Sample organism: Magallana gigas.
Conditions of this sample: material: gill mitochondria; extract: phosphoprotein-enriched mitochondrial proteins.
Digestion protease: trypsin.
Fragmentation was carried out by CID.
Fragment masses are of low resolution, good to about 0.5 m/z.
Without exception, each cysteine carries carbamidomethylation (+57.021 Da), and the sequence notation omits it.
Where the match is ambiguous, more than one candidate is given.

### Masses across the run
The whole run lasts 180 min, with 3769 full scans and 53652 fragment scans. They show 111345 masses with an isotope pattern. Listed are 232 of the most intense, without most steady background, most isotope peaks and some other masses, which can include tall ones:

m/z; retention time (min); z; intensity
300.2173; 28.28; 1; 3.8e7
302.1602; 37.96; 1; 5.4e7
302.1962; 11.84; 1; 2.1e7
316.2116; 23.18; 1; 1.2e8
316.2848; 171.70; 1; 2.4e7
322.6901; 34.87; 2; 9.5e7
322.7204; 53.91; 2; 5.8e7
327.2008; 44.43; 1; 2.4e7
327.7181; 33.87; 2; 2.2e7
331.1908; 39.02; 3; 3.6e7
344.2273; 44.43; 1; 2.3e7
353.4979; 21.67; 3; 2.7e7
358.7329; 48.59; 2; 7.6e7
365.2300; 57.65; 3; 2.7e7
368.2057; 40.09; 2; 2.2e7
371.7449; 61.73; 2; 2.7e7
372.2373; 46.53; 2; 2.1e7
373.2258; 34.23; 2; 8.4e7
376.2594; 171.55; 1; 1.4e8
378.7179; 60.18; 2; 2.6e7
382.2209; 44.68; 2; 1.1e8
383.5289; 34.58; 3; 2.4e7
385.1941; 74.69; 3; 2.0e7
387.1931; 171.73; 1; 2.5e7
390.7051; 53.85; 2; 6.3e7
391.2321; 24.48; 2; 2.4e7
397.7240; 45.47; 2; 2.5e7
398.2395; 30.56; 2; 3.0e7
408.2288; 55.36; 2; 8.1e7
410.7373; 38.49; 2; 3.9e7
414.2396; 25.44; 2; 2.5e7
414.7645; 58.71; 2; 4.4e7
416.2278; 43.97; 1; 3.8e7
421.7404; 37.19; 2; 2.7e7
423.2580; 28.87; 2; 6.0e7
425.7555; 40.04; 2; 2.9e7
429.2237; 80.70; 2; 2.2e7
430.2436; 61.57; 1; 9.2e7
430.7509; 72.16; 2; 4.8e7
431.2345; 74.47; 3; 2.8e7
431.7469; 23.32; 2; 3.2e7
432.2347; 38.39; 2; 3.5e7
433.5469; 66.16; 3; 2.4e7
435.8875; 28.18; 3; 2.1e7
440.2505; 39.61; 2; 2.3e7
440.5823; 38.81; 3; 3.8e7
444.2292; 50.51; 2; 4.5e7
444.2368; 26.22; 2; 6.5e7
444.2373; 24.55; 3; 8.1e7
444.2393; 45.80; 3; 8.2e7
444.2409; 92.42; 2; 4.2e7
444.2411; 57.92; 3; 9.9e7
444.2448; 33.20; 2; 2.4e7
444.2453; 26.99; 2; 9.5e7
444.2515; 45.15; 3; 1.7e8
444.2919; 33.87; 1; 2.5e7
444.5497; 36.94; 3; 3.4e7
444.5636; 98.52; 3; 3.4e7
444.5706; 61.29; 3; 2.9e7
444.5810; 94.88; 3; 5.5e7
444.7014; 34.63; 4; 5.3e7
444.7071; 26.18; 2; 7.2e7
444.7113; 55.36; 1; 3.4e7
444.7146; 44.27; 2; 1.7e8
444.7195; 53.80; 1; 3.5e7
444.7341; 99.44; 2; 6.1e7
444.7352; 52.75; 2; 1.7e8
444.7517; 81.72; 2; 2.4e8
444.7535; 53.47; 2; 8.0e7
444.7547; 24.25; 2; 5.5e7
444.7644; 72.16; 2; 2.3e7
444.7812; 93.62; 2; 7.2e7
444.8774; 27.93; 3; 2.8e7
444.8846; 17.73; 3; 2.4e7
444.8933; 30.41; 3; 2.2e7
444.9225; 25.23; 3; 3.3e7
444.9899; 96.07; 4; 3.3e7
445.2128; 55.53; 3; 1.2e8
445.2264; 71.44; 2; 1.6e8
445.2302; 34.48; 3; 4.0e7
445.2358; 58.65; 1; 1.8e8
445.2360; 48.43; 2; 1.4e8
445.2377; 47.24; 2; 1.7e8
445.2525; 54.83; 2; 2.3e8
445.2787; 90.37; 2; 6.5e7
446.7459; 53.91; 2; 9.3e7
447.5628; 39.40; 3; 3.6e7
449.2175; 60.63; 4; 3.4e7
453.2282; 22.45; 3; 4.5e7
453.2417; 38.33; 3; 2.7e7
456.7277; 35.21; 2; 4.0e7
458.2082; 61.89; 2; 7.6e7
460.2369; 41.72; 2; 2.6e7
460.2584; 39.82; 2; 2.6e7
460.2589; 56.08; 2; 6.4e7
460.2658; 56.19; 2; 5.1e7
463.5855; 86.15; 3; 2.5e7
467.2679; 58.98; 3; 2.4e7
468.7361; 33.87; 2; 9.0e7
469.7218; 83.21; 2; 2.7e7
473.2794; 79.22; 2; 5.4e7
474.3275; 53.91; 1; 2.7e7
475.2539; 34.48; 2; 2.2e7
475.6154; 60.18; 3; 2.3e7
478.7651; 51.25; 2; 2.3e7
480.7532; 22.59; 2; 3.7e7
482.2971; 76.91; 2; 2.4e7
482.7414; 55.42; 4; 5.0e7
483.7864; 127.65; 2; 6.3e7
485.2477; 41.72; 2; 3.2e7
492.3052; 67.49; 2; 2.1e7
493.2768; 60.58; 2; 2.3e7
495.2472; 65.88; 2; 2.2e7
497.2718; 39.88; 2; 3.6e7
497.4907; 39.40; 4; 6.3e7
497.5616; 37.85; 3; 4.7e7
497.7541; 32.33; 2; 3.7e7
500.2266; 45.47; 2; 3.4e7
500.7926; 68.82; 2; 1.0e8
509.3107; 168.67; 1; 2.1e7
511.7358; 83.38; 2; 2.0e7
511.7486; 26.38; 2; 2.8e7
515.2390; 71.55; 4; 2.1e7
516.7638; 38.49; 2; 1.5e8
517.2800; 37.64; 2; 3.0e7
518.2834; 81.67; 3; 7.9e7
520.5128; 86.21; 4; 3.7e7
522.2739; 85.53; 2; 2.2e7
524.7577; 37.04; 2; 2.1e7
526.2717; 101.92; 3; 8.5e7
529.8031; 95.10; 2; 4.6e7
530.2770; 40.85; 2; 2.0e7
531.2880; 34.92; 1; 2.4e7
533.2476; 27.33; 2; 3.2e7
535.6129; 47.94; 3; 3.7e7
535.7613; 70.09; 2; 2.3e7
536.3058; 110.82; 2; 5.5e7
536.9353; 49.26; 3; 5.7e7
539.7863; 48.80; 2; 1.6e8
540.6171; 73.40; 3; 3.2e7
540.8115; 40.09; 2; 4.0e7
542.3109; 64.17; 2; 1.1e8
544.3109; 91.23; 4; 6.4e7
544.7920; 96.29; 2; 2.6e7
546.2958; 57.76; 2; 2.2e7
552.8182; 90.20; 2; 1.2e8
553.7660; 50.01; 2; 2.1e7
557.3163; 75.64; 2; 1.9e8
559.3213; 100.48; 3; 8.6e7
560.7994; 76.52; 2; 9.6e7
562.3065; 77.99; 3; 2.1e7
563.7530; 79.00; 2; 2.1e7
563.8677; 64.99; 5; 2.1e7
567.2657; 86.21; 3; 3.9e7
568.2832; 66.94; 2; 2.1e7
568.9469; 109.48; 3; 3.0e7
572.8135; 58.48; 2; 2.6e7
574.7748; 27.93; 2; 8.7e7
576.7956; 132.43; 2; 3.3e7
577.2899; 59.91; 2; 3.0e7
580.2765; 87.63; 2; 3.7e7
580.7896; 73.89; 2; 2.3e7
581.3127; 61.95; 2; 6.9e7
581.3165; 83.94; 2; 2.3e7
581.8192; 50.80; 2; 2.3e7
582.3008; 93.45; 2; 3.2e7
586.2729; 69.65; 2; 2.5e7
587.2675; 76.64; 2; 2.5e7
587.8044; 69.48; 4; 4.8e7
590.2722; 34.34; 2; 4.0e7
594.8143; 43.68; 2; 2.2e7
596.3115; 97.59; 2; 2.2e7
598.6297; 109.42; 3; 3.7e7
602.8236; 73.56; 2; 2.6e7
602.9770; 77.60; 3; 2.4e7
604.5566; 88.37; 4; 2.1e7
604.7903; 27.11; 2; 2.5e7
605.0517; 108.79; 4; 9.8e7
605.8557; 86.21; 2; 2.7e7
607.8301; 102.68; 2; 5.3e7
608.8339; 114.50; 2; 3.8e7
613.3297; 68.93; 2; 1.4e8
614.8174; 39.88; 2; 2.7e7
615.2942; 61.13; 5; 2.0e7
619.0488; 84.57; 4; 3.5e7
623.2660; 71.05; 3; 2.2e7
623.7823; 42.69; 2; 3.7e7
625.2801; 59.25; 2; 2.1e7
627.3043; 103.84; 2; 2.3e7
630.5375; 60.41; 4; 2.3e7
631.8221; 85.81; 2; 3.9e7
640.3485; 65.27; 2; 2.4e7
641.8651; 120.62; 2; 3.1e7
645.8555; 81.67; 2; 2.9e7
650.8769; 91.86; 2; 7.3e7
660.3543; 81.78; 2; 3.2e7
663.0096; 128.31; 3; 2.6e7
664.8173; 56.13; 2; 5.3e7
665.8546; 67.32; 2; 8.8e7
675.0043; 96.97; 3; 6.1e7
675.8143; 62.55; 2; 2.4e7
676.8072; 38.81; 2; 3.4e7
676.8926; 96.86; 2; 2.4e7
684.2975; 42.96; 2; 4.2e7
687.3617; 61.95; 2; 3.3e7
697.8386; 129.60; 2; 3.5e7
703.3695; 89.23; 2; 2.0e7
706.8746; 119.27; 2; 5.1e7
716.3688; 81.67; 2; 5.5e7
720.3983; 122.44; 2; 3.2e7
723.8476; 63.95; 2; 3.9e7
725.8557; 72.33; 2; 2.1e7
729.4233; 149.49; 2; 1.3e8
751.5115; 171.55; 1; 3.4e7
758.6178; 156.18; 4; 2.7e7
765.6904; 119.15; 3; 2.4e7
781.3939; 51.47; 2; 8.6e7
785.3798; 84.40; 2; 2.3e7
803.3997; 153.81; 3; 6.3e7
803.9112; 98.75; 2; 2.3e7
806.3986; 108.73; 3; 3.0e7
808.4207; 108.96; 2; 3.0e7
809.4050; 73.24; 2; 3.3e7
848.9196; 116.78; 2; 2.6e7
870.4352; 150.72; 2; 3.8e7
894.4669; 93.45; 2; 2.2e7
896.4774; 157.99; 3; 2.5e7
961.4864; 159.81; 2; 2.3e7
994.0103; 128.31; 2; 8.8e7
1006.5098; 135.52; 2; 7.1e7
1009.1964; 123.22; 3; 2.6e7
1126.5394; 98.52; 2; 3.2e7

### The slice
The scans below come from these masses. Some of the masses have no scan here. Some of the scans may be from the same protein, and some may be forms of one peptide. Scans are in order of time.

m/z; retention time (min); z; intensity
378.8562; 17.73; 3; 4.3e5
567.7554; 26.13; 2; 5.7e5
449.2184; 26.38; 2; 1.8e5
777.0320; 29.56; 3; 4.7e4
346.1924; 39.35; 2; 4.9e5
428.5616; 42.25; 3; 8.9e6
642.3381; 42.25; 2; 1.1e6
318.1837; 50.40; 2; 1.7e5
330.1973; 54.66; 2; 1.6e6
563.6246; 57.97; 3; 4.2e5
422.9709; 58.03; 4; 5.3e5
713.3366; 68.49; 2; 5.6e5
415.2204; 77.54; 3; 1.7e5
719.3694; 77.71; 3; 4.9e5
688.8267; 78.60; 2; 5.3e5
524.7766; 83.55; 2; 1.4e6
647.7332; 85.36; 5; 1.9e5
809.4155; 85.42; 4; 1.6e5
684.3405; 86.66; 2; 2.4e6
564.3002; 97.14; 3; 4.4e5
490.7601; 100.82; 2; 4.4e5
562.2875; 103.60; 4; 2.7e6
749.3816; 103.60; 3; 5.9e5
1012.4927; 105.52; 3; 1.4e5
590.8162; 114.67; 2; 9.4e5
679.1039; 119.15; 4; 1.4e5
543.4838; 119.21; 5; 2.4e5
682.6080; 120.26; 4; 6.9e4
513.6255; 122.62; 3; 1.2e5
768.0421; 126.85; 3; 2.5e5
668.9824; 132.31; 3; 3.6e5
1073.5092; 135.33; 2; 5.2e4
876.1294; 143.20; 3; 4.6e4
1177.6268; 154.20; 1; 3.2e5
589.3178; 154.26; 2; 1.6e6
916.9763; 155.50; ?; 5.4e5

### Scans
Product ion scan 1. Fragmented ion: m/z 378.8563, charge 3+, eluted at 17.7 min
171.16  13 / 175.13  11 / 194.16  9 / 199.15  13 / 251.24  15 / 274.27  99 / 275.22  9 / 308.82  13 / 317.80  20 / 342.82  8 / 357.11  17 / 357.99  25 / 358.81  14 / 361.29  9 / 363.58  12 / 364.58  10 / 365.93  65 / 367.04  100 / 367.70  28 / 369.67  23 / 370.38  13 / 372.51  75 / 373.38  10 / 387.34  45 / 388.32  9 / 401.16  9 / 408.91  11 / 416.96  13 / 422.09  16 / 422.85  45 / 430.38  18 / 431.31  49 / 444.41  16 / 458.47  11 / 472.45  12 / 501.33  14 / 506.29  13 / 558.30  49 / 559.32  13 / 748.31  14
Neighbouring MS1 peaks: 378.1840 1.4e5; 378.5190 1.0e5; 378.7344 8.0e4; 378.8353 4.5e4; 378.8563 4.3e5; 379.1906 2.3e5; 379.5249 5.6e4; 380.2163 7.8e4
Leading candidate: unassigned

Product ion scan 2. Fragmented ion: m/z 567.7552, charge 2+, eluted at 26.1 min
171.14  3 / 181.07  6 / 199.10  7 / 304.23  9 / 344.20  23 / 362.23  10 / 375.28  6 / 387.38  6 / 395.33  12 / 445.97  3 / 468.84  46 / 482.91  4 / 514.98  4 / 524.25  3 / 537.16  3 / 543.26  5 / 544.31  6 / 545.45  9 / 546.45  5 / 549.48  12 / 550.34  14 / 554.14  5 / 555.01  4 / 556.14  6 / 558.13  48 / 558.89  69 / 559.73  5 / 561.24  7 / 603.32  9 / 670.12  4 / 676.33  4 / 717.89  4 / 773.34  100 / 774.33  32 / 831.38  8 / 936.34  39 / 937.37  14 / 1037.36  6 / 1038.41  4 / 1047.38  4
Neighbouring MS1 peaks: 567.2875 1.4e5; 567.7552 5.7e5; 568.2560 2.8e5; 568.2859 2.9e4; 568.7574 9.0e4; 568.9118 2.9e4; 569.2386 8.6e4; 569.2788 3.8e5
Leading candidate: PTYPDQEER (very strong)
Ion assignments: a2 at 171.14, b2-H2O at 181.07, b2 at 199.10, y2 at 304.23, b3-H2O at 344.20, b3 at 362.23, y6 2+ at 387.38, y7 2+ at 468.84, y4-H2O at 543.26, y4-NH3 at 544.31, b5-H2O at 556.14, prec-H2O 2+ at 558.89, y4 at 561.24, y5 at 676.33, y6 at 773.34, y6 isotope at 774.33, b7 at 831.38, y7 at 936.34, y7 isotope at 937.37, y8 at 1037.36, y8 isotope at 1038.41

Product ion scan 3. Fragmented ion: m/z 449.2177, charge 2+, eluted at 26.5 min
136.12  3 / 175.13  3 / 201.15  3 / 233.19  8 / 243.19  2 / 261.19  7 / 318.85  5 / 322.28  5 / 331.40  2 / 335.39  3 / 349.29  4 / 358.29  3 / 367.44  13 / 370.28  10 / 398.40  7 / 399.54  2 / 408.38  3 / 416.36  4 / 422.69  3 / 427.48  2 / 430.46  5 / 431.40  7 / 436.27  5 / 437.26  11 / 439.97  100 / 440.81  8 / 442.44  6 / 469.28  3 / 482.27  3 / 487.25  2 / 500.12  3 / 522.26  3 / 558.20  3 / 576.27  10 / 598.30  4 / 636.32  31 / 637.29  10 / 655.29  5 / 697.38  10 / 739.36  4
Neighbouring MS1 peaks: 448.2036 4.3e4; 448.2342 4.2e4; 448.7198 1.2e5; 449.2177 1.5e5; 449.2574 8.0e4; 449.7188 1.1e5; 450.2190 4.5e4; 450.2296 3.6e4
Leading candidate: SSSSSSSLR (very weak); or SSSSSLSSR (very weak); or TGYCQLR (very weak)
Another sequence also explains some of the peaks.
Ion assignments, taking the likeliest candidate: b4 at 349.29, y3-NH3 at 358.29, b5 at 436.27, prec-H2O 2+ at 439.97, y6 at 636.32, y6 isotope at 637.29

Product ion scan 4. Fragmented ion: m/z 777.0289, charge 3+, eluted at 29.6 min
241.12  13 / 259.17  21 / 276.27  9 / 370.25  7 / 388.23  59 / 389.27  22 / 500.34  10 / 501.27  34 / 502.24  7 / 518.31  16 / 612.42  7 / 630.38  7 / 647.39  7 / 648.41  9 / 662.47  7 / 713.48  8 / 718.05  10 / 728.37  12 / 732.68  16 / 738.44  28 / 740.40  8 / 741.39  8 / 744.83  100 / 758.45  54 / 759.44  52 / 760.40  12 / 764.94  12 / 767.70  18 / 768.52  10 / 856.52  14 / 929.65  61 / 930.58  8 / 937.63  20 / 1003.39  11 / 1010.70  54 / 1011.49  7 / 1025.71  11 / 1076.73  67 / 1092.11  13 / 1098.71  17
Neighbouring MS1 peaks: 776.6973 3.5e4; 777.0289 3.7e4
Leading candidate: no peptide assigned

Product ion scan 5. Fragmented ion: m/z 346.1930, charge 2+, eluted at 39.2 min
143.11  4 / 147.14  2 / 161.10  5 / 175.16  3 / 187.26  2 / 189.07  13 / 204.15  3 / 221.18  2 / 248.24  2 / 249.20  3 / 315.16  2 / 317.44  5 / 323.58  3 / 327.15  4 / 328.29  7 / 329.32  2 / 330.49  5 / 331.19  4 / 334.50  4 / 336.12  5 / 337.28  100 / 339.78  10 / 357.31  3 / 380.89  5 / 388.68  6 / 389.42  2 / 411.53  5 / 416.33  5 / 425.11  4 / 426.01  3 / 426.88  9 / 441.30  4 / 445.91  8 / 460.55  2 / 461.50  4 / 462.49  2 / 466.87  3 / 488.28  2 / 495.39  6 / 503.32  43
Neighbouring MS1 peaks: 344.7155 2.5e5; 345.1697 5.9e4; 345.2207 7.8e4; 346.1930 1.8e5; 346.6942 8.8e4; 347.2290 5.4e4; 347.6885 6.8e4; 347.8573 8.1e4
Leading candidate: no peptide assigned

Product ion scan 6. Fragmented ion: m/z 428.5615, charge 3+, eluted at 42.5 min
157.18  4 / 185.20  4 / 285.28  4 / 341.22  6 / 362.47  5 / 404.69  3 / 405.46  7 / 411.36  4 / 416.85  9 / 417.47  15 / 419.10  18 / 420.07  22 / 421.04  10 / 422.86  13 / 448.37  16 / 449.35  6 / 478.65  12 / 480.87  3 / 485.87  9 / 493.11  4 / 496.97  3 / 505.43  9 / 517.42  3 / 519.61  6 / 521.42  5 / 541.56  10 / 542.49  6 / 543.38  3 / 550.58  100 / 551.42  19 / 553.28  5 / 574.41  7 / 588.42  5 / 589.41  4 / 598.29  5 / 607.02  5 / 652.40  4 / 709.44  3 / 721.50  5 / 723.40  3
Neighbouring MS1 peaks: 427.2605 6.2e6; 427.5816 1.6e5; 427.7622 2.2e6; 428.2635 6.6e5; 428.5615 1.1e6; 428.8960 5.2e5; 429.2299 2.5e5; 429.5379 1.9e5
Leading candidate: ALDTHGAGLSSVR (very strong)
Ion assignments: b2 at 185.20, b9 2+ at 419.10, prec-H2O 3+ at 422.86, y4 at 448.37, y4 isotope at 449.35, y11-H2O 2+ at 541.56, y11 2+ at 550.58, y12 2+ at 607.02, b8 at 723.40

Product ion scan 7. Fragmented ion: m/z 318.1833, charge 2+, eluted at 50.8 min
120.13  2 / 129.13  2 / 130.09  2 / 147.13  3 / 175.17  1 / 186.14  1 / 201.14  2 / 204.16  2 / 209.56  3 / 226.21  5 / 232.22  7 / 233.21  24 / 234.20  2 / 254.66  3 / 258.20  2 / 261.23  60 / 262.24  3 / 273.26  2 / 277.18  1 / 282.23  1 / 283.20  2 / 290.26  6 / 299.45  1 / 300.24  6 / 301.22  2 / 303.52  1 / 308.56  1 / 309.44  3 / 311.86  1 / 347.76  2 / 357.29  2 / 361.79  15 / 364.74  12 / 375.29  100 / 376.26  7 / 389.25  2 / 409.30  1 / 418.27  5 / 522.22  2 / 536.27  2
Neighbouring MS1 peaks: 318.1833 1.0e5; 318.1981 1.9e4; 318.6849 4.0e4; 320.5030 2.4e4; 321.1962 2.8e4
Leading candidate: no peptide assigned

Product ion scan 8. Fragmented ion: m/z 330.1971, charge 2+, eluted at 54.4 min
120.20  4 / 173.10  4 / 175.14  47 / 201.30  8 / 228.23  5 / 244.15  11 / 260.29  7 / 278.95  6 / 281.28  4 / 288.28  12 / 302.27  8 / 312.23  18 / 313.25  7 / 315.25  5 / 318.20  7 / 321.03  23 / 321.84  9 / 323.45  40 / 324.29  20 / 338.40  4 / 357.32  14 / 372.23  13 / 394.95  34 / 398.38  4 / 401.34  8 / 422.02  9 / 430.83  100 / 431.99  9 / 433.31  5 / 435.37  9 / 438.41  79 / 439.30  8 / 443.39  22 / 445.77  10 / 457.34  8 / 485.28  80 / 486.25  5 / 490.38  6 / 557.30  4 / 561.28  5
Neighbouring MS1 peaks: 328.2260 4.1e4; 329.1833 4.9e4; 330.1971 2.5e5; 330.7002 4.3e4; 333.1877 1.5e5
Leading candidate: unidentified

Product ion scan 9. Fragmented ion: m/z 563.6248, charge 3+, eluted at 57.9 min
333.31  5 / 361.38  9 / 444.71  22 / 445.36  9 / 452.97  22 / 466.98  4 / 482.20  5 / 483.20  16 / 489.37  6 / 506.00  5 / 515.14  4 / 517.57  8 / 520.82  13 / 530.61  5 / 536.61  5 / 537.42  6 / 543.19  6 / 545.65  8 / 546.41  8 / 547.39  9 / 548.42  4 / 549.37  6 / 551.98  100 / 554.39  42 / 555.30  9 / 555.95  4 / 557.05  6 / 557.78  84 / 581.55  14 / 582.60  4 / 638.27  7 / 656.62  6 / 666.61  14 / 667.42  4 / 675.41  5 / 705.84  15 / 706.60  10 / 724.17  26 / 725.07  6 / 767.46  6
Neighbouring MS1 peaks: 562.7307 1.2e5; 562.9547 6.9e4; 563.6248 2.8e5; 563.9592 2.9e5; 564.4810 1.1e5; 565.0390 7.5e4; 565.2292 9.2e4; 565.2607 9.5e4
Leading candidate: ELDGIKEAGTWKGER (very strong)
Ion assignments: y3 at 361.38, y8 2+ at 452.97, y13 3+ at 483.20, y4 at 489.37, y9 2+ at 517.57, y14 3+ at 520.82, prec-H2O 3+ at 557.78, y10 2+ at 581.55, y12 2+ at 666.61, y5 at 675.41, y13 2+ at 724.17

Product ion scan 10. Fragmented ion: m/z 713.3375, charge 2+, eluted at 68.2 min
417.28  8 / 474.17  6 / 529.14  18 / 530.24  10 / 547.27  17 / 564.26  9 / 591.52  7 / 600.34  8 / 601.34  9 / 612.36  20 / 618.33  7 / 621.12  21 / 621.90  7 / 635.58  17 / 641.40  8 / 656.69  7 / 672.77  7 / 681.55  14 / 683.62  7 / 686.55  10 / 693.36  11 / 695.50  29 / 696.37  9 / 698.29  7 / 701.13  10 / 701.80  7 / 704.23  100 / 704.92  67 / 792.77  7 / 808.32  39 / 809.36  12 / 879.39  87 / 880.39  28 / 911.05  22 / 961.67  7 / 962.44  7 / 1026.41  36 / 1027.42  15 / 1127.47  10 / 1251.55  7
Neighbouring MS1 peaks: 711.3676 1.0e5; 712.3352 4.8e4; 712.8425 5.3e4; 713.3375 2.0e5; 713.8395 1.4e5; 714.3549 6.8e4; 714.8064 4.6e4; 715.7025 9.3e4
Leading candidate: LANTFADEM[+15.9949]LER (very strong)
Ion assignments: y3 at 417.28, b5-H2O at 529.14, b5 at 547.27, y4 at 564.26, b6-H2O at 600.34, b6-NH3 at 601.34, y10-H2O 2+ at 612.36, b6 at 618.33, y11 2+ at 656.69, y5 at 693.36, prec-H2O 2+ at 704.23, y6 at 808.32, y6 isotope at 809.36, y7 at 879.39, y7 isotope at 880.39, y8 at 1026.41, y8 isotope at 1027.42, y9 at 1127.47, b11 at 1251.55

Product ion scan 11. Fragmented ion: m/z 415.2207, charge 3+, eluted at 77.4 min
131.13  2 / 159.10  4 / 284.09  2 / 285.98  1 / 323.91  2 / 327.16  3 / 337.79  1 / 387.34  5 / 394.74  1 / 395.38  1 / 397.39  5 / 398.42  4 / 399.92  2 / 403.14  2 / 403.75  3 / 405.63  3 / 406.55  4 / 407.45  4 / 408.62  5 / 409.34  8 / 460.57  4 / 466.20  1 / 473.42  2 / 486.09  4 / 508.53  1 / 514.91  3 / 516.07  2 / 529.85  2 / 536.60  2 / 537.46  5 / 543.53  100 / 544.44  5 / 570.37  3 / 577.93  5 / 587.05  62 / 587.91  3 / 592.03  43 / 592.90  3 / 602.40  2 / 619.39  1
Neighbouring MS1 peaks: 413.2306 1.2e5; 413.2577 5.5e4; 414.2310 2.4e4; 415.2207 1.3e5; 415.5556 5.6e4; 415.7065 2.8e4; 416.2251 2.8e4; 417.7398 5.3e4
Leading candidate: ASDRPFYFIK (strong)
Ion assignments: b2 at 159.10, prec-H2O 3+ at 409.34, y8 2+ at 543.53, y4 at 570.37, y9 2+ at 587.05

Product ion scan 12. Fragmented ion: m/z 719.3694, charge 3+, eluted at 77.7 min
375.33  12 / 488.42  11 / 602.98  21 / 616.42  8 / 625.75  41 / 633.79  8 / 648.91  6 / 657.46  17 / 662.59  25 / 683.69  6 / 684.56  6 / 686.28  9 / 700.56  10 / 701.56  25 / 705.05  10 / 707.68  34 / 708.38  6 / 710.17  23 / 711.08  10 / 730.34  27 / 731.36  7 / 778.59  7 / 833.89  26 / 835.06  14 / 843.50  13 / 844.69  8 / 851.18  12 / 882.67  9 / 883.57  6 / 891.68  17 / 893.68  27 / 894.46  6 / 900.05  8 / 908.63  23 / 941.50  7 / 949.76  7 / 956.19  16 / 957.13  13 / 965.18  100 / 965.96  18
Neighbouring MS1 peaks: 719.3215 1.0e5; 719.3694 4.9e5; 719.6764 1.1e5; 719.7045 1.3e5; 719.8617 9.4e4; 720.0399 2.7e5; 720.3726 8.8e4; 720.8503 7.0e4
Leading candidate: VQLDNQDKQDEINQLSLR (very strong)
Ion assignments: y3 at 375.33, y4 at 488.42, y5 at 616.42, b11 2+ at 657.46, b12-H2O 2+ at 705.05, y6 or y12 2+ at 730.34, y7 at 843.50, y7 isotope at 844.69, y14 2+ at 851.18, b15-H2O 2+ at 882.67, b15 2+ at 891.68, y15 2+ at 908.63, b8 at 941.50, y16-H2O 2+ at 956.19, y16 2+ at 965.18

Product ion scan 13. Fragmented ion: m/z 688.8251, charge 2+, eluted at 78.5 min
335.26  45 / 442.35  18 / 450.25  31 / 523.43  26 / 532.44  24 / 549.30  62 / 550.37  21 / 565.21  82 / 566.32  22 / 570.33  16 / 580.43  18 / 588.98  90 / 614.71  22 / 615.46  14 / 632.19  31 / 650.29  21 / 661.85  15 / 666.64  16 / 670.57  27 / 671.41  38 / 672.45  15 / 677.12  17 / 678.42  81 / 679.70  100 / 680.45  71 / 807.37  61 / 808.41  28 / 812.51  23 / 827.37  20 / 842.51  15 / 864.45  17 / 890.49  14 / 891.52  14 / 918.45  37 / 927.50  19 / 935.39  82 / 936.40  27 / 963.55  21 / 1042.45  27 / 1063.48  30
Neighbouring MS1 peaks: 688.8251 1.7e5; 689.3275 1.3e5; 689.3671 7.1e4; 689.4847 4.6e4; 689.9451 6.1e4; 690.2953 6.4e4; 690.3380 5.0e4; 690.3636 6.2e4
Leading candidate: ISLQQELDDCR (very strong)
Ion assignments: y2 at 335.26, b4 at 442.35, y3 at 450.25, y8-H2O 2+ at 523.43, y8 2+ at 532.44, y4 at 565.21, y4 isotope at 566.32, b5 at 570.33, y9 2+ at 588.98, y10 2+ at 632.19, y5 at 678.42, prec-H2O 2+ at 679.70, y6 at 807.37, y6 isotope at 808.41, b7 at 812.51, b8 at 927.50, y7 at 935.39, y7 isotope at 936.40, b9 at 1042.45, y8 at 1063.48

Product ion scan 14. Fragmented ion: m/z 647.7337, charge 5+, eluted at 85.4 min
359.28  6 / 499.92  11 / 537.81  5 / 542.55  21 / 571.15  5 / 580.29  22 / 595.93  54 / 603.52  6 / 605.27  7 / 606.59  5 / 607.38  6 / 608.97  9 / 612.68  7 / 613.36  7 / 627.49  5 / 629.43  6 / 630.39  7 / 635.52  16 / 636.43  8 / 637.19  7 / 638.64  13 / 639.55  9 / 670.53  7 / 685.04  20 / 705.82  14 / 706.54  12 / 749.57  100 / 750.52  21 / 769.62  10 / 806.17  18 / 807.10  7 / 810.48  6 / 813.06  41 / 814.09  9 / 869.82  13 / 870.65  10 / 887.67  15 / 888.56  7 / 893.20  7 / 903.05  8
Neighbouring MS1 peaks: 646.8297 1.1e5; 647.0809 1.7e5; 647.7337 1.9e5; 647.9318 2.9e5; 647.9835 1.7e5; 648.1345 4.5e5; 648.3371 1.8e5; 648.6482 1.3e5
Leading candidate: KFDFQSSKGDEVQQISAQKPVQDDILQR (very strong)
Ion assignments: b14 3+ or y9 2+ at 542.55, b15 3+ or y15 3+ at 580.29, b11 2+ at 635.52, y11 2+ at 670.53, b12 2+ at 685.04, y12 2+ at 705.82, y14 2+ at 806.17, b14 2+ at 813.06, b15 2+ or y15 2+ at 869.82, y7 at 887.67, y7 isotope at 888.56

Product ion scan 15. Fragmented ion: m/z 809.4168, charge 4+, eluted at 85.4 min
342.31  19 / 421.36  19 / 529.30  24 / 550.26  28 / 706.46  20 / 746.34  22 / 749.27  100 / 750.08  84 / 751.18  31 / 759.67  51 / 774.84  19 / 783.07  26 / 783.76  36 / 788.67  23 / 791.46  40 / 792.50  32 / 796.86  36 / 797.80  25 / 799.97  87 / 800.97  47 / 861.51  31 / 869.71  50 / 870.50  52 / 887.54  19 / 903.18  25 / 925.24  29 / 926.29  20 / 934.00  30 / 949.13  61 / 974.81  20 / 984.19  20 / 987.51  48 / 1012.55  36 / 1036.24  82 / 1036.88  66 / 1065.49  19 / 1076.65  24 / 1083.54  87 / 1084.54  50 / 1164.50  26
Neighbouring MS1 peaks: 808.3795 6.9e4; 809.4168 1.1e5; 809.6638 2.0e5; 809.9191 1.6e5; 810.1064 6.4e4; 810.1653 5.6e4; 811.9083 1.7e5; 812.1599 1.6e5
Leading candidate: KFDFQSSKGDEVQQISAQKPVQDDILQR (strong)
Ion assignments: y4 at 529.30, y6 at 759.67, b21 3+ at 783.76, b15 2+ at 869.71, y7 at 887.54, y16-H2O 2+ at 925.24, y16 2+ at 934.00, y17-H2O 2+ at 974.81, y26 3+ at 987.51, b18 2+ at 1012.55, y27 3+ at 1036.24, y9-H2O at 1065.49, b19 2+ at 1076.65, y9 at 1083.54, y9 isotope at 1084.54

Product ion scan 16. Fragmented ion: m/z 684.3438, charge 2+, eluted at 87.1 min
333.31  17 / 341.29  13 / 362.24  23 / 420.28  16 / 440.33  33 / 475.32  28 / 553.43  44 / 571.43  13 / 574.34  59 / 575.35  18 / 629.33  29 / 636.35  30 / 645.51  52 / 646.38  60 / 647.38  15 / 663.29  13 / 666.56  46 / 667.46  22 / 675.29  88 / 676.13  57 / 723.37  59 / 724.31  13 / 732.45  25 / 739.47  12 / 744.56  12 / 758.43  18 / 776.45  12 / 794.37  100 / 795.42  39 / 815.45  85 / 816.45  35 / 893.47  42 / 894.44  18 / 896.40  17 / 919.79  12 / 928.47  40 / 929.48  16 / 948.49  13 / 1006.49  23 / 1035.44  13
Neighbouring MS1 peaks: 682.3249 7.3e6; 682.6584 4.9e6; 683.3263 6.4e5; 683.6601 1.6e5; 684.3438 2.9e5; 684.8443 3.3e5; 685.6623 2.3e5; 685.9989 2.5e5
Leading candidate: DFVLVASDTSSAR (very strong)
Ion assignments: y3 at 333.31, b3 at 362.24, y4 at 420.28, b4 at 475.32, y11 2+ at 553.43, b5 at 574.34, b5 isotope at 575.35, y6 at 636.35, b6 at 645.51, prec-H2O 2+ at 675.29, y7 at 723.37, y7 isotope at 724.31, b7 at 732.45, y8 at 794.37, y8 isotope at 795.42, y9 at 893.47, y9 isotope at 894.44, b9 at 948.49, y10 at 1006.49, b10 at 1035.44

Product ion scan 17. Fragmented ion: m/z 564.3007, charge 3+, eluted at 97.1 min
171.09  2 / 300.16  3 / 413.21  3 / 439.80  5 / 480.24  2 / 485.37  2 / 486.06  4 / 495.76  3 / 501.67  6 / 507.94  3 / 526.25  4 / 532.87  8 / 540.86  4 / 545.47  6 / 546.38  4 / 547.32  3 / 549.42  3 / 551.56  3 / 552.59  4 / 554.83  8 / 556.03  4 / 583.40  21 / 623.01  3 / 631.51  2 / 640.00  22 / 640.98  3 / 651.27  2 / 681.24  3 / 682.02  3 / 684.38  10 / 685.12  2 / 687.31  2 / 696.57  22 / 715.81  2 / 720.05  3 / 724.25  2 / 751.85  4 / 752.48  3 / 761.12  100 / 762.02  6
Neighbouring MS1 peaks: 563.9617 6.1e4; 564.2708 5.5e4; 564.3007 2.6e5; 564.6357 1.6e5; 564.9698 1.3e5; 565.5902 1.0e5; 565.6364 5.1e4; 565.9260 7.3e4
Leading candidate: AVELLTMCVEEIKR (strong)
Ion assignments: b2 at 171.09, b3 at 300.16, b4 at 413.21, b5 at 526.25, y8 2+ at 532.87, y9 2+ at 583.40, y10 2+ at 640.00, y11 2+ at 696.57, y12 2+ at 761.12

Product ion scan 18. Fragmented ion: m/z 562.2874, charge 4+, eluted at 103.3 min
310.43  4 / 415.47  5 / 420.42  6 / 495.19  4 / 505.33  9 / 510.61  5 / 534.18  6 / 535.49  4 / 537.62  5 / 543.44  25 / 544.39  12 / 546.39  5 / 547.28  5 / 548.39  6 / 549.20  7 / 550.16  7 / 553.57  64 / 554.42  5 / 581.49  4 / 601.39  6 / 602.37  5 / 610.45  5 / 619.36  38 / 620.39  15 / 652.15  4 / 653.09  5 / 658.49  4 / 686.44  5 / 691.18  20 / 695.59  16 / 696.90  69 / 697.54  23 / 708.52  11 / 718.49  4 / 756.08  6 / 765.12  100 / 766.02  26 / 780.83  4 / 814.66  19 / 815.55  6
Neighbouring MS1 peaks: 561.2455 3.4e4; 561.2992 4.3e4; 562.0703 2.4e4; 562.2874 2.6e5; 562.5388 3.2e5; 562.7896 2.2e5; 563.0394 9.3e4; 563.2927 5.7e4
Leading candidate: GTDEHFGISDKIDIVNSTLGK (very strong)
Ion assignments: y5 at 505.33, b15 3+ at 543.44, y6-H2O at 601.39, y6 at 619.36, y6 isotope at 620.39, y13 2+ at 695.59, y19 3+ at 696.90, b13 2+ at 708.52, y7 at 718.49, b14 2+ at 765.12, b15 2+ at 814.66

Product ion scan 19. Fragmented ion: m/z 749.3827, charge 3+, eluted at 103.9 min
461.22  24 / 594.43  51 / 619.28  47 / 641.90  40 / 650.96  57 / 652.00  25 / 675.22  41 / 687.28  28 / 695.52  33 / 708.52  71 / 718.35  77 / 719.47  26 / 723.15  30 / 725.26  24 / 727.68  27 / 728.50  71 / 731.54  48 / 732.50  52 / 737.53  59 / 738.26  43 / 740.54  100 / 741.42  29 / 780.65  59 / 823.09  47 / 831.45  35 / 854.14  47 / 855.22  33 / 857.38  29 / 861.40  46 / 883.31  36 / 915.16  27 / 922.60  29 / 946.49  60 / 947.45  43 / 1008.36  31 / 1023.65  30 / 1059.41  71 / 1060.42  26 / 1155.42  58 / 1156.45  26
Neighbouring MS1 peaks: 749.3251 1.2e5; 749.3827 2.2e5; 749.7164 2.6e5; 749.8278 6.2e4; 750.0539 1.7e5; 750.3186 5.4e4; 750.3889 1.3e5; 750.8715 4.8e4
Same neutral mass as scan 18, in a different charge state. The peaks in common include that scan's b13 2+, y6, y7 and y13 2+.
Leading candidate: GTDEHFGISDKIDIVNSTLGK (very strong)
Ion assignments: y11 2+ or b11 2+ at 594.43, y6 at 619.28, b12 2+ at 650.96, b6 at 687.28, y13 2+ at 695.52, b13 2+ at 708.52, y7 at 718.35, y7 isotope at 719.47, y15 2+ at 780.65, y8 at 831.45, y16 2+ at 854.14, b8 at 857.38, b17 2+ at 915.16, y17 2+ at 922.60, y9 at 946.49, y9 isotope at 947.45, b10 at 1059.41, b10 isotope at 1060.42

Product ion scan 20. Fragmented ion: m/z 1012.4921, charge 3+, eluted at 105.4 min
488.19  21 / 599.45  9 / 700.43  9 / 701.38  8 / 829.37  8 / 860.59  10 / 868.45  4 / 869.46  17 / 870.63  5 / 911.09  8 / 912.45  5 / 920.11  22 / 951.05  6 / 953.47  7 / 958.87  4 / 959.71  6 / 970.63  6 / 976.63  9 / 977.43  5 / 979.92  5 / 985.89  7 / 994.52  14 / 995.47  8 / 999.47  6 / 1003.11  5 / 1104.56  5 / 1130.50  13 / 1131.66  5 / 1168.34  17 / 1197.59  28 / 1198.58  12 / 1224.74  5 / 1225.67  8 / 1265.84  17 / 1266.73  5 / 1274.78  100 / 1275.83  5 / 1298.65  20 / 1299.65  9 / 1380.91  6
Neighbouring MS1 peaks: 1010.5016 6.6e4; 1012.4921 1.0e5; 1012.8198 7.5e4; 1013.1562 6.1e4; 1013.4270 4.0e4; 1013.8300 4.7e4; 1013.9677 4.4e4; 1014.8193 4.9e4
Leading candidate: SDIDRIPYAVCTCSVTPTGLQNVPDTR (strong)
Ion assignments: y4 at 488.19, y11 2+ at 599.45, b6 at 700.43, y7 at 829.37, b15-H2O 2+ at 860.59, b15 2+ at 869.46, b16-H2O 2+ at 911.09, b16 2+ at 920.11, y17 2+ at 953.47, y9 at 999.47, y18 2+ at 1003.11, b10 at 1130.50, b10 isotope at 1131.66, b21 2+ or y21 2+ at 1168.34, y11 at 1197.59, y11 isotope at 1198.58, b23-H2O 2+ at 1265.84, b23 2+ at 1274.78, y12 at 1298.65, y12 isotope at 1299.65, b25 2+ at 1380.91

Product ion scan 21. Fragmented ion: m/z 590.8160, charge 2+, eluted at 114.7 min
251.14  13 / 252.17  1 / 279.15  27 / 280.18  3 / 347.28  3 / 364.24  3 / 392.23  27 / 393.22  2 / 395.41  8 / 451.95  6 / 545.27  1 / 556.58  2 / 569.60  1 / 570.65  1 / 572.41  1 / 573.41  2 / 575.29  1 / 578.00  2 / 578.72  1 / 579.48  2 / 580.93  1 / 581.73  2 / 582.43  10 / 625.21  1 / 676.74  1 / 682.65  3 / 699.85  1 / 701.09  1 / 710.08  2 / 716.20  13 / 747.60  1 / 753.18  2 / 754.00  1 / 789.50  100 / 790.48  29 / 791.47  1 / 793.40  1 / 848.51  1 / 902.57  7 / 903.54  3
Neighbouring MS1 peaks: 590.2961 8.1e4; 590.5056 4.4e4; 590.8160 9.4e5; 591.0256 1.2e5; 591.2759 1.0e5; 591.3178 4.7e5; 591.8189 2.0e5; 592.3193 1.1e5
Leading candidate: DYIPLFVGEK (strong)
Ion assignments: a2 at 251.14, b2 at 279.15, a3 at 364.24, b3 at 392.23, b3 isotope at 393.22, y7 2+ at 395.41, y8 2+ at 451.95, y5 at 579.48, y7 at 789.50, y7 isotope at 790.48, b7 at 848.51, y8 at 902.57, y8 isotope at 903.54

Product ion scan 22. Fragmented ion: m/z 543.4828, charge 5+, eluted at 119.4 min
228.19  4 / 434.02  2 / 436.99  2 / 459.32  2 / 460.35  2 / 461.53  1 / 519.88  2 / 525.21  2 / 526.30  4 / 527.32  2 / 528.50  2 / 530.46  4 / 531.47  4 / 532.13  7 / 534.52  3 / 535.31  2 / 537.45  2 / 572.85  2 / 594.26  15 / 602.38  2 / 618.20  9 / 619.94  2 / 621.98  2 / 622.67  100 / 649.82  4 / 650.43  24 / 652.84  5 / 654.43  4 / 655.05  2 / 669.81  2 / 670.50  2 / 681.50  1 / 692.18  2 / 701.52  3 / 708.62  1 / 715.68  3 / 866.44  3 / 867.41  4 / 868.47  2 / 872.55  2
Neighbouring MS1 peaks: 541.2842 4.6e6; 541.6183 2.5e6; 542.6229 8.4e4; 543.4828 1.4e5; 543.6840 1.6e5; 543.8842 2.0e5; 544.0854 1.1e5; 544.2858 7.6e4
Leading candidate: VQLSAAHSESDVDRAVDAFIEIGRK (strong)
Ion assignments: b2 at 228.19, y14 3+ at 530.46, b17 3+ at 594.26, b18 3+ at 618.20, b13 2+ at 670.50

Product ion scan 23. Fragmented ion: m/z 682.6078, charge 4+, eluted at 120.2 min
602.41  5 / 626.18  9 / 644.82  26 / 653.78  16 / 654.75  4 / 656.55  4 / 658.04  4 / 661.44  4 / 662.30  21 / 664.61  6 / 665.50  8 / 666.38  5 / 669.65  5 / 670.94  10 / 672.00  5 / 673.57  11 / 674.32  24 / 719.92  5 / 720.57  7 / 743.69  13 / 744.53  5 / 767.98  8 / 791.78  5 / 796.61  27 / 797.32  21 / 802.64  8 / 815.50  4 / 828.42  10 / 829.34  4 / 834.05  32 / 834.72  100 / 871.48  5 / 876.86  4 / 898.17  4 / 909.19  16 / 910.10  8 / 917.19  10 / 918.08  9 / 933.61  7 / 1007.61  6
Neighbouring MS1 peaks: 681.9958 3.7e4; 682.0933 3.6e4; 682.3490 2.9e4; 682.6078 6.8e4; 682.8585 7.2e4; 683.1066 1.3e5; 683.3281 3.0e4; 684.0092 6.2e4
Leading candidate: unidentified

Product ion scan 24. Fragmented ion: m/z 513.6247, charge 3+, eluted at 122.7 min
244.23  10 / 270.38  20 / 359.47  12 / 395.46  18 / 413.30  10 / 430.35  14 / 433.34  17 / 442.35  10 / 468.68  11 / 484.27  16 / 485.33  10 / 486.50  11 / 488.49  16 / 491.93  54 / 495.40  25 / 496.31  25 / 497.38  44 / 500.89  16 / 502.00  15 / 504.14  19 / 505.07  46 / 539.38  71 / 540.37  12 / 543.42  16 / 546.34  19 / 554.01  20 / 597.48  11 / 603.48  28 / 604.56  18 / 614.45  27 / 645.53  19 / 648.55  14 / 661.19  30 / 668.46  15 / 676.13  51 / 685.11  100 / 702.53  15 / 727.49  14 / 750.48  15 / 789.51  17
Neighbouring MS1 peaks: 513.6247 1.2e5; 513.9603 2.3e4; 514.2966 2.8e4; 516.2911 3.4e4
Leading candidate: GIYVIGFSYPVVPK (very strong)
Ion assignments: y2 at 244.23, y5 2+ at 270.38, y7 2+ at 395.46, b4 at 433.34, y4 at 442.35, b9-H2O 2+ at 491.93, y9 2+ at 497.38, b9 2+ at 500.89, y5 at 539.38, y5 isotope at 540.37, b5 at 546.34, y10 2+ at 554.01, b6 or y11 2+ at 603.48, b12 2+ at 648.55, y12-H2O 2+ at 676.13, y12 2+ at 685.11, y6 at 702.53, b7 at 750.48, y7 at 789.51

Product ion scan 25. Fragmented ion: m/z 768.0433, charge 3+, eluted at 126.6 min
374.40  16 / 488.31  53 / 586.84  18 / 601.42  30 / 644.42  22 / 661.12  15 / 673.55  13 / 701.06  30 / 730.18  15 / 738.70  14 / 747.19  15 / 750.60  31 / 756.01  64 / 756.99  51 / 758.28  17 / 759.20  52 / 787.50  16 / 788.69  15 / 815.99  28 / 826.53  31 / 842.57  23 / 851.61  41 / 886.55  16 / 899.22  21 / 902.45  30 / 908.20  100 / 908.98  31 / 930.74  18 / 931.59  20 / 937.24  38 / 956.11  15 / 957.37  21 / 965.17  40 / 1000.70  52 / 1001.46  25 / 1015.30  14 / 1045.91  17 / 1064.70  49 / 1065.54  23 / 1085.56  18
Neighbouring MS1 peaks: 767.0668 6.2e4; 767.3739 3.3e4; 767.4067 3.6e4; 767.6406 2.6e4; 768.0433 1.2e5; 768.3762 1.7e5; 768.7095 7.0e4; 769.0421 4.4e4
Leading candidate: RLEGDIAAMQSDLDDALNAQR (very strong)
Ion assignments: y3 at 374.40, y4 at 488.31, b11 2+ at 586.84, y5 at 601.42, b12 2+ at 644.42, y12 2+ at 673.55, b13 2+ at 701.06, y13 2+ at 738.70, b14 2+ at 758.28, y7 at 787.50, b15 2+ at 815.99, b8 at 826.53, b16-H2O 2+ at 842.57, b16 2+ at 851.61, b17-H2O 2+ at 899.22, y8 at 902.45, b17 2+ at 908.20, b18-H2O 2+ at 956.11, b18 2+ at 965.17, b19 2+ at 1000.70, b20 2+ at 1064.70, b10 at 1085.56

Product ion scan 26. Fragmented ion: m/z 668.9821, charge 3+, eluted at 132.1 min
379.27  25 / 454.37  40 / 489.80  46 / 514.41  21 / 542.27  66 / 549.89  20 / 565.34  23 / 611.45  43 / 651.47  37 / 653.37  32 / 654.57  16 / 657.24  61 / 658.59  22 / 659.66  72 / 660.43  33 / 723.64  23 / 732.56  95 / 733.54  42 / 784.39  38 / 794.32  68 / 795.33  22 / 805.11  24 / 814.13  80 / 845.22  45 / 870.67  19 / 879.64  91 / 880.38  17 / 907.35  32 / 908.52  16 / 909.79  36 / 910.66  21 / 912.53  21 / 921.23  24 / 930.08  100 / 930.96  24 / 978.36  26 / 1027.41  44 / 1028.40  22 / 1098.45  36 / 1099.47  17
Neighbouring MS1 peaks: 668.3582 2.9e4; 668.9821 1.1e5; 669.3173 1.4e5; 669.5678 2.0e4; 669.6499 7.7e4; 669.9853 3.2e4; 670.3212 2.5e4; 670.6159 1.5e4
Leading candidate: HQDALNDLADQLEYMTK (very strong)
Ion assignments: y3 at 379.27, b8 2+ at 454.37, b9 2+ at 489.80, y8 2+ at 514.41, y4 at 542.27, y9 2+ at 549.89, b5 at 565.34, b11 2+ at 611.45, b13 2+ at 732.56, y6 at 784.39, b7 at 794.32, b7 isotope at 795.33, b14 2+ at 814.13, y15 2+ or b15-H2O 2+ at 870.67, b15 2+ at 879.64, b8 at 907.35, b8 isotope at 908.52, y7 at 912.53, b16 2+ at 930.08, b9 at 978.36, y8 at 1027.41, y8 isotope at 1028.40, y9 at 1098.45, y9 isotope at 1099.47

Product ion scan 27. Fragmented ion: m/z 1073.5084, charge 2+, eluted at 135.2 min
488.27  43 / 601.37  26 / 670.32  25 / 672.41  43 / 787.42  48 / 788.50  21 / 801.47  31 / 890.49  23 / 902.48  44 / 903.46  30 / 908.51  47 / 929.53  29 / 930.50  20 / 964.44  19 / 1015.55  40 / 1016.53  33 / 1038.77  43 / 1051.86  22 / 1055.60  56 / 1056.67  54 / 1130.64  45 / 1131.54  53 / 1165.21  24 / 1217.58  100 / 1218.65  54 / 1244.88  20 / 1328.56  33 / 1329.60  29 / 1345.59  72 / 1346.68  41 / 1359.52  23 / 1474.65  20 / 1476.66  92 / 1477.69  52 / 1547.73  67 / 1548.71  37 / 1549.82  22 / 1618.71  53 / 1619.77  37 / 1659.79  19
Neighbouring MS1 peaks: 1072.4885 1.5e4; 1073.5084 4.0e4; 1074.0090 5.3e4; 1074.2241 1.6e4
Compared with scan 25, this peptide measures about 156.11 Da lighter. Shared peaks include that scan's y4, y5, y7 and y8. Moved by the same mass: scan 25's b8 to 670.32 (b7 here), b10 to 929.53 (b9 here).
Leading candidate: LEGDIAAMQSDLDDALNAQR (very strong)
Ion assignments: y4 at 488.27, y5 at 601.37, b7 at 670.32, y6 at 672.41, y7 at 787.42, y7 isotope at 788.50, b8 at 801.47, y8 at 902.48, y8 isotope at 903.46, b9 at 929.53, b9 isotope at 930.50, y9 at 1015.55, y10 at 1130.64, b11 at 1131.54, y11 at 1217.58, y11 isotope at 1218.65, y12 at 1345.59, y12 isotope at 1346.68, b13 at 1359.52, b14 at 1474.65, y13 at 1476.66, y13 isotope at 1477.69, y14 at 1547.73, y14 isotope at 1548.71, y15 at 1618.71, y15 isotope at 1619.77

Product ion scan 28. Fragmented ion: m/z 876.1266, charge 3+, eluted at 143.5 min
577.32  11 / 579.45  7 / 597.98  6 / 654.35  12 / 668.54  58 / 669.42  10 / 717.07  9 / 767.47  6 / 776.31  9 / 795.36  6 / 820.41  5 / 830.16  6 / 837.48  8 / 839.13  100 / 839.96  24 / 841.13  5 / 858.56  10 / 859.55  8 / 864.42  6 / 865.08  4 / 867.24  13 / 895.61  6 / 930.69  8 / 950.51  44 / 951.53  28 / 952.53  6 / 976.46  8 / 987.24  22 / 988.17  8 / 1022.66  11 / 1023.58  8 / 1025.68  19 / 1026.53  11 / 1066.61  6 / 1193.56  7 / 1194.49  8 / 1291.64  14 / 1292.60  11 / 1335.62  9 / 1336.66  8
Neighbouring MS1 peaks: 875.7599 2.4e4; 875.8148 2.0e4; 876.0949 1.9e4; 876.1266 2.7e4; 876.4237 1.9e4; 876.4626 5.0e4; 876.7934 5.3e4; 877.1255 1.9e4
Leading candidate: HLVQVPYLPDEPPNFLIASDFSK (strong)
Ion assignments: b5 at 577.32, y6 at 654.35, y12 2+ at 668.54, y7 at 767.47, b7-NH3 at 820.41, b7 at 837.48, y15 2+ at 839.13, b15-H2O 2+ at 865.08, y16 2+ at 895.61, b16 2+ at 930.69, b8 at 950.51, b8 isotope at 951.53, b17 2+ at 987.24, b18 2+ at 1022.66, y18 2+ at 1025.68, b11 at 1291.64, b11 isotope at 1292.60, y12 at 1335.62, y12 isotope at 1336.66

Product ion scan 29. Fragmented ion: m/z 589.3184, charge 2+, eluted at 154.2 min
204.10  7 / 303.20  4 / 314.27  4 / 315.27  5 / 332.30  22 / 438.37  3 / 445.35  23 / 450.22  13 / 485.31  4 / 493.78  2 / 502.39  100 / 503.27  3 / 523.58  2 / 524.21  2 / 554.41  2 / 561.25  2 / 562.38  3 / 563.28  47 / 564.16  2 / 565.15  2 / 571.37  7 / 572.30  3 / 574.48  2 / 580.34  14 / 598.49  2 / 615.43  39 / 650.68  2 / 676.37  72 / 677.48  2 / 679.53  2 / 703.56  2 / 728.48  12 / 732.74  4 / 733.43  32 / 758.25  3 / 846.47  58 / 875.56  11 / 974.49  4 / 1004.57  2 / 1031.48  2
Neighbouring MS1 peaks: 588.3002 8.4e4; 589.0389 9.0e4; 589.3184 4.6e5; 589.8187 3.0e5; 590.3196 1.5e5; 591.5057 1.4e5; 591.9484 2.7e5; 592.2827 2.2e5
Leading candidate: [+42.0106]-MEFLIGIQGK (very strong)
Ion assignments: y2 at 204.10, b2 at 303.20, y3-H2O at 314.27, y3-NH3 at 315.27, y3 at 332.30, y8 2+ at 438.37, y4 at 445.35, b3 at 450.22, y5-NH3 at 485.31, y9-H2O 2+ at 493.78, y5 at 502.39, y5 isotope at 503.27, b4 at 563.28, b4 isotope at 564.16, prec-H2O 2+ at 580.34, y6 at 615.43, b5 at 676.37, b5 isotope at 677.48, y7 at 728.48, b6 at 733.43, b7 at 846.47, y8 at 875.56, b8 at 974.49, y9 at 1004.57, b9 at 1031.48

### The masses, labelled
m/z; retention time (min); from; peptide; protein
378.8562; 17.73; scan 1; unknown; -
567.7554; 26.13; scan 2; PTYPDQEER; Uncharacterized protein (A0A8W8K7S6)
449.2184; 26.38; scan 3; SSSSSSSLR (only a guess); -
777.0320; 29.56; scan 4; unknown; -
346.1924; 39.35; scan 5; unknown; -
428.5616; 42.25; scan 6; ALDTHGAGLSSVR; 2-amino-3-ketobutyrate coenzyme A ligase, mitochondrial (A0A8W8N4Y9)
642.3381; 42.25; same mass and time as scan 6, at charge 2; ALDTHGAGLSSVR; 2-amino-3-ketobutyrate coenzyme A ligase, mitochondrial (A0A8W8N4Y9)
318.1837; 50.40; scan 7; unknown; -
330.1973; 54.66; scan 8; unknown; -
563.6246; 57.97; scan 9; ELDGIKEAGTWKGER; 2-amino-3-ketobutyrate coenzyme A ligase, mitochondrial (A0A8W8N4Y9)
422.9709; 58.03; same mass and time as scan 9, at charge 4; ELDGIKEAGTWKGER; 2-amino-3-ketobutyrate coenzyme A ligase, mitochondrial (A0A8W8N4Y9)
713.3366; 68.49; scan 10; LANTFADEM[+15.9949]LER; 2-amino-3-ketobutyrate coenzyme A ligase, mitochondrial (A0A8W8N4Y9)
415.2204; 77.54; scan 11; ASDRPFYFIK; Prolyl 4-hydroxylase N-terminal domain-containing protein (A0A8W8LEW4)
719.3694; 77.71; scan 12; VQLDNQDKQDEINQLSLR; WH1 domain-containing protein (A0A8W8HX40)
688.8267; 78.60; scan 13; ISLQQELDDCR; Paramyosin (K1QTC1)
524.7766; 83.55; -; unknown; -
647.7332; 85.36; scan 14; KFDFQSSKGDEVQQISAQKPVQDDILQR; SLIT-ROBO Rho GTPase-activating protein 1 (K1Q0J3)
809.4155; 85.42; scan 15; KFDFQSSKGDEVQQISAQKPVQDDILQR; SLIT-ROBO Rho GTPase-activating protein 1 (K1Q0J3)
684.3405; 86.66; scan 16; DFVLVASDTSSAR; Proteasome subunit beta (K1PDC6)
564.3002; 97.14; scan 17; AVELLTMCVEEIKR; Proteasome subunit beta (K1PDC6)
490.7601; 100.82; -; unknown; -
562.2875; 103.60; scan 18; GTDEHFGISDKIDIVNSTLGK; 2-amino-3-ketobutyrate coenzyme A ligase, mitochondrial (A0A8W8N4Y9)
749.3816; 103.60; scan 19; GTDEHFGISDKIDIVNSTLGK; 2-amino-3-ketobutyrate coenzyme A ligase, mitochondrial (A0A8W8N4Y9)
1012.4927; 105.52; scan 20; SDIDRIPYAVCTCSVTPTGLQNVPDTR; Uncharacterized protein (A0A8W8K7S6)
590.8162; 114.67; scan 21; DYIPLFVGEK; Uncharacterized protein (A0A8W8K7S6)
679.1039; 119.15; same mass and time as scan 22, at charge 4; VQLSAAHSESDVDRAVDAFIEIGRK; 2-amino-3-ketobutyrate coenzyme A ligase, mitochondrial (A0A8W8N4Y9)
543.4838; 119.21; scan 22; VQLSAAHSESDVDRAVDAFIEIGRK; 2-amino-3-ketobutyrate coenzyme A ligase, mitochondrial (A0A8W8N4Y9)
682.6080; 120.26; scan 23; unknown; -
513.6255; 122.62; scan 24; GIYVIGFSYPVVPK; 2-amino-3-ketobutyrate coenzyme A ligase, mitochondrial (A0A8W8N4Y9)
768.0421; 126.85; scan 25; RLEGDIAAMQSDLDDALNAQR; Paramyosin (K1QTC1)
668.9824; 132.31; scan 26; HQDALNDLADQLEYMTK; Paramyosin (K1QTC1)
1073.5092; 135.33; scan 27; LEGDIAAMQSDLDDALNAQR; Paramyosin (K1QTC1)
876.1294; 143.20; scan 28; HLVQVPYLPDEPPNFLIASDFSK; Huntingtin-interacting protein 1 (K1QW15)
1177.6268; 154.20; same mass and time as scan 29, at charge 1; [+42.0106]-MEFLIGIQGK; Proteasome subunit beta (K1PDC6)
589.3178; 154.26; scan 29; [+42.0106]-MEFLIGIQGK; Proteasome subunit beta (K1PDC6)
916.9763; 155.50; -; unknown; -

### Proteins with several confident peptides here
- Scans 2, 20 and 21: 3 peptides of Uncharacterized protein (A0A8W8K7S6, Magallana gigas). These scans cover residues 2-10, 45-71 and 172-181 of its 270 residues.
- Scans 6, 9, 10, 18, 19, 22 and 24: 6 peptides of 2-amino-3-ketobutyrate coenzyme A ligase, mitochondrial (A0A8W8N4Y9, Magallana gigas). These scans cover residues 35-49, 92-104, 246-266, 360-385 and 392-416 of its 421 residues.
- Scans 13, 25, 26 and 27: 4 peptides of Paramyosin (CGI_10001653, K1QTC1, Magallana gigas). These scans cover residues 143-159, 659-669 and 709-729 of its 851 residues.
- Scans 16, 17 and 29: 3 peptides of Proteasome subunit beta (CGI_10003170, K1PDC6, Magallana gigas). These scans cover residues 1-23 and 156-169 of its 208 residues.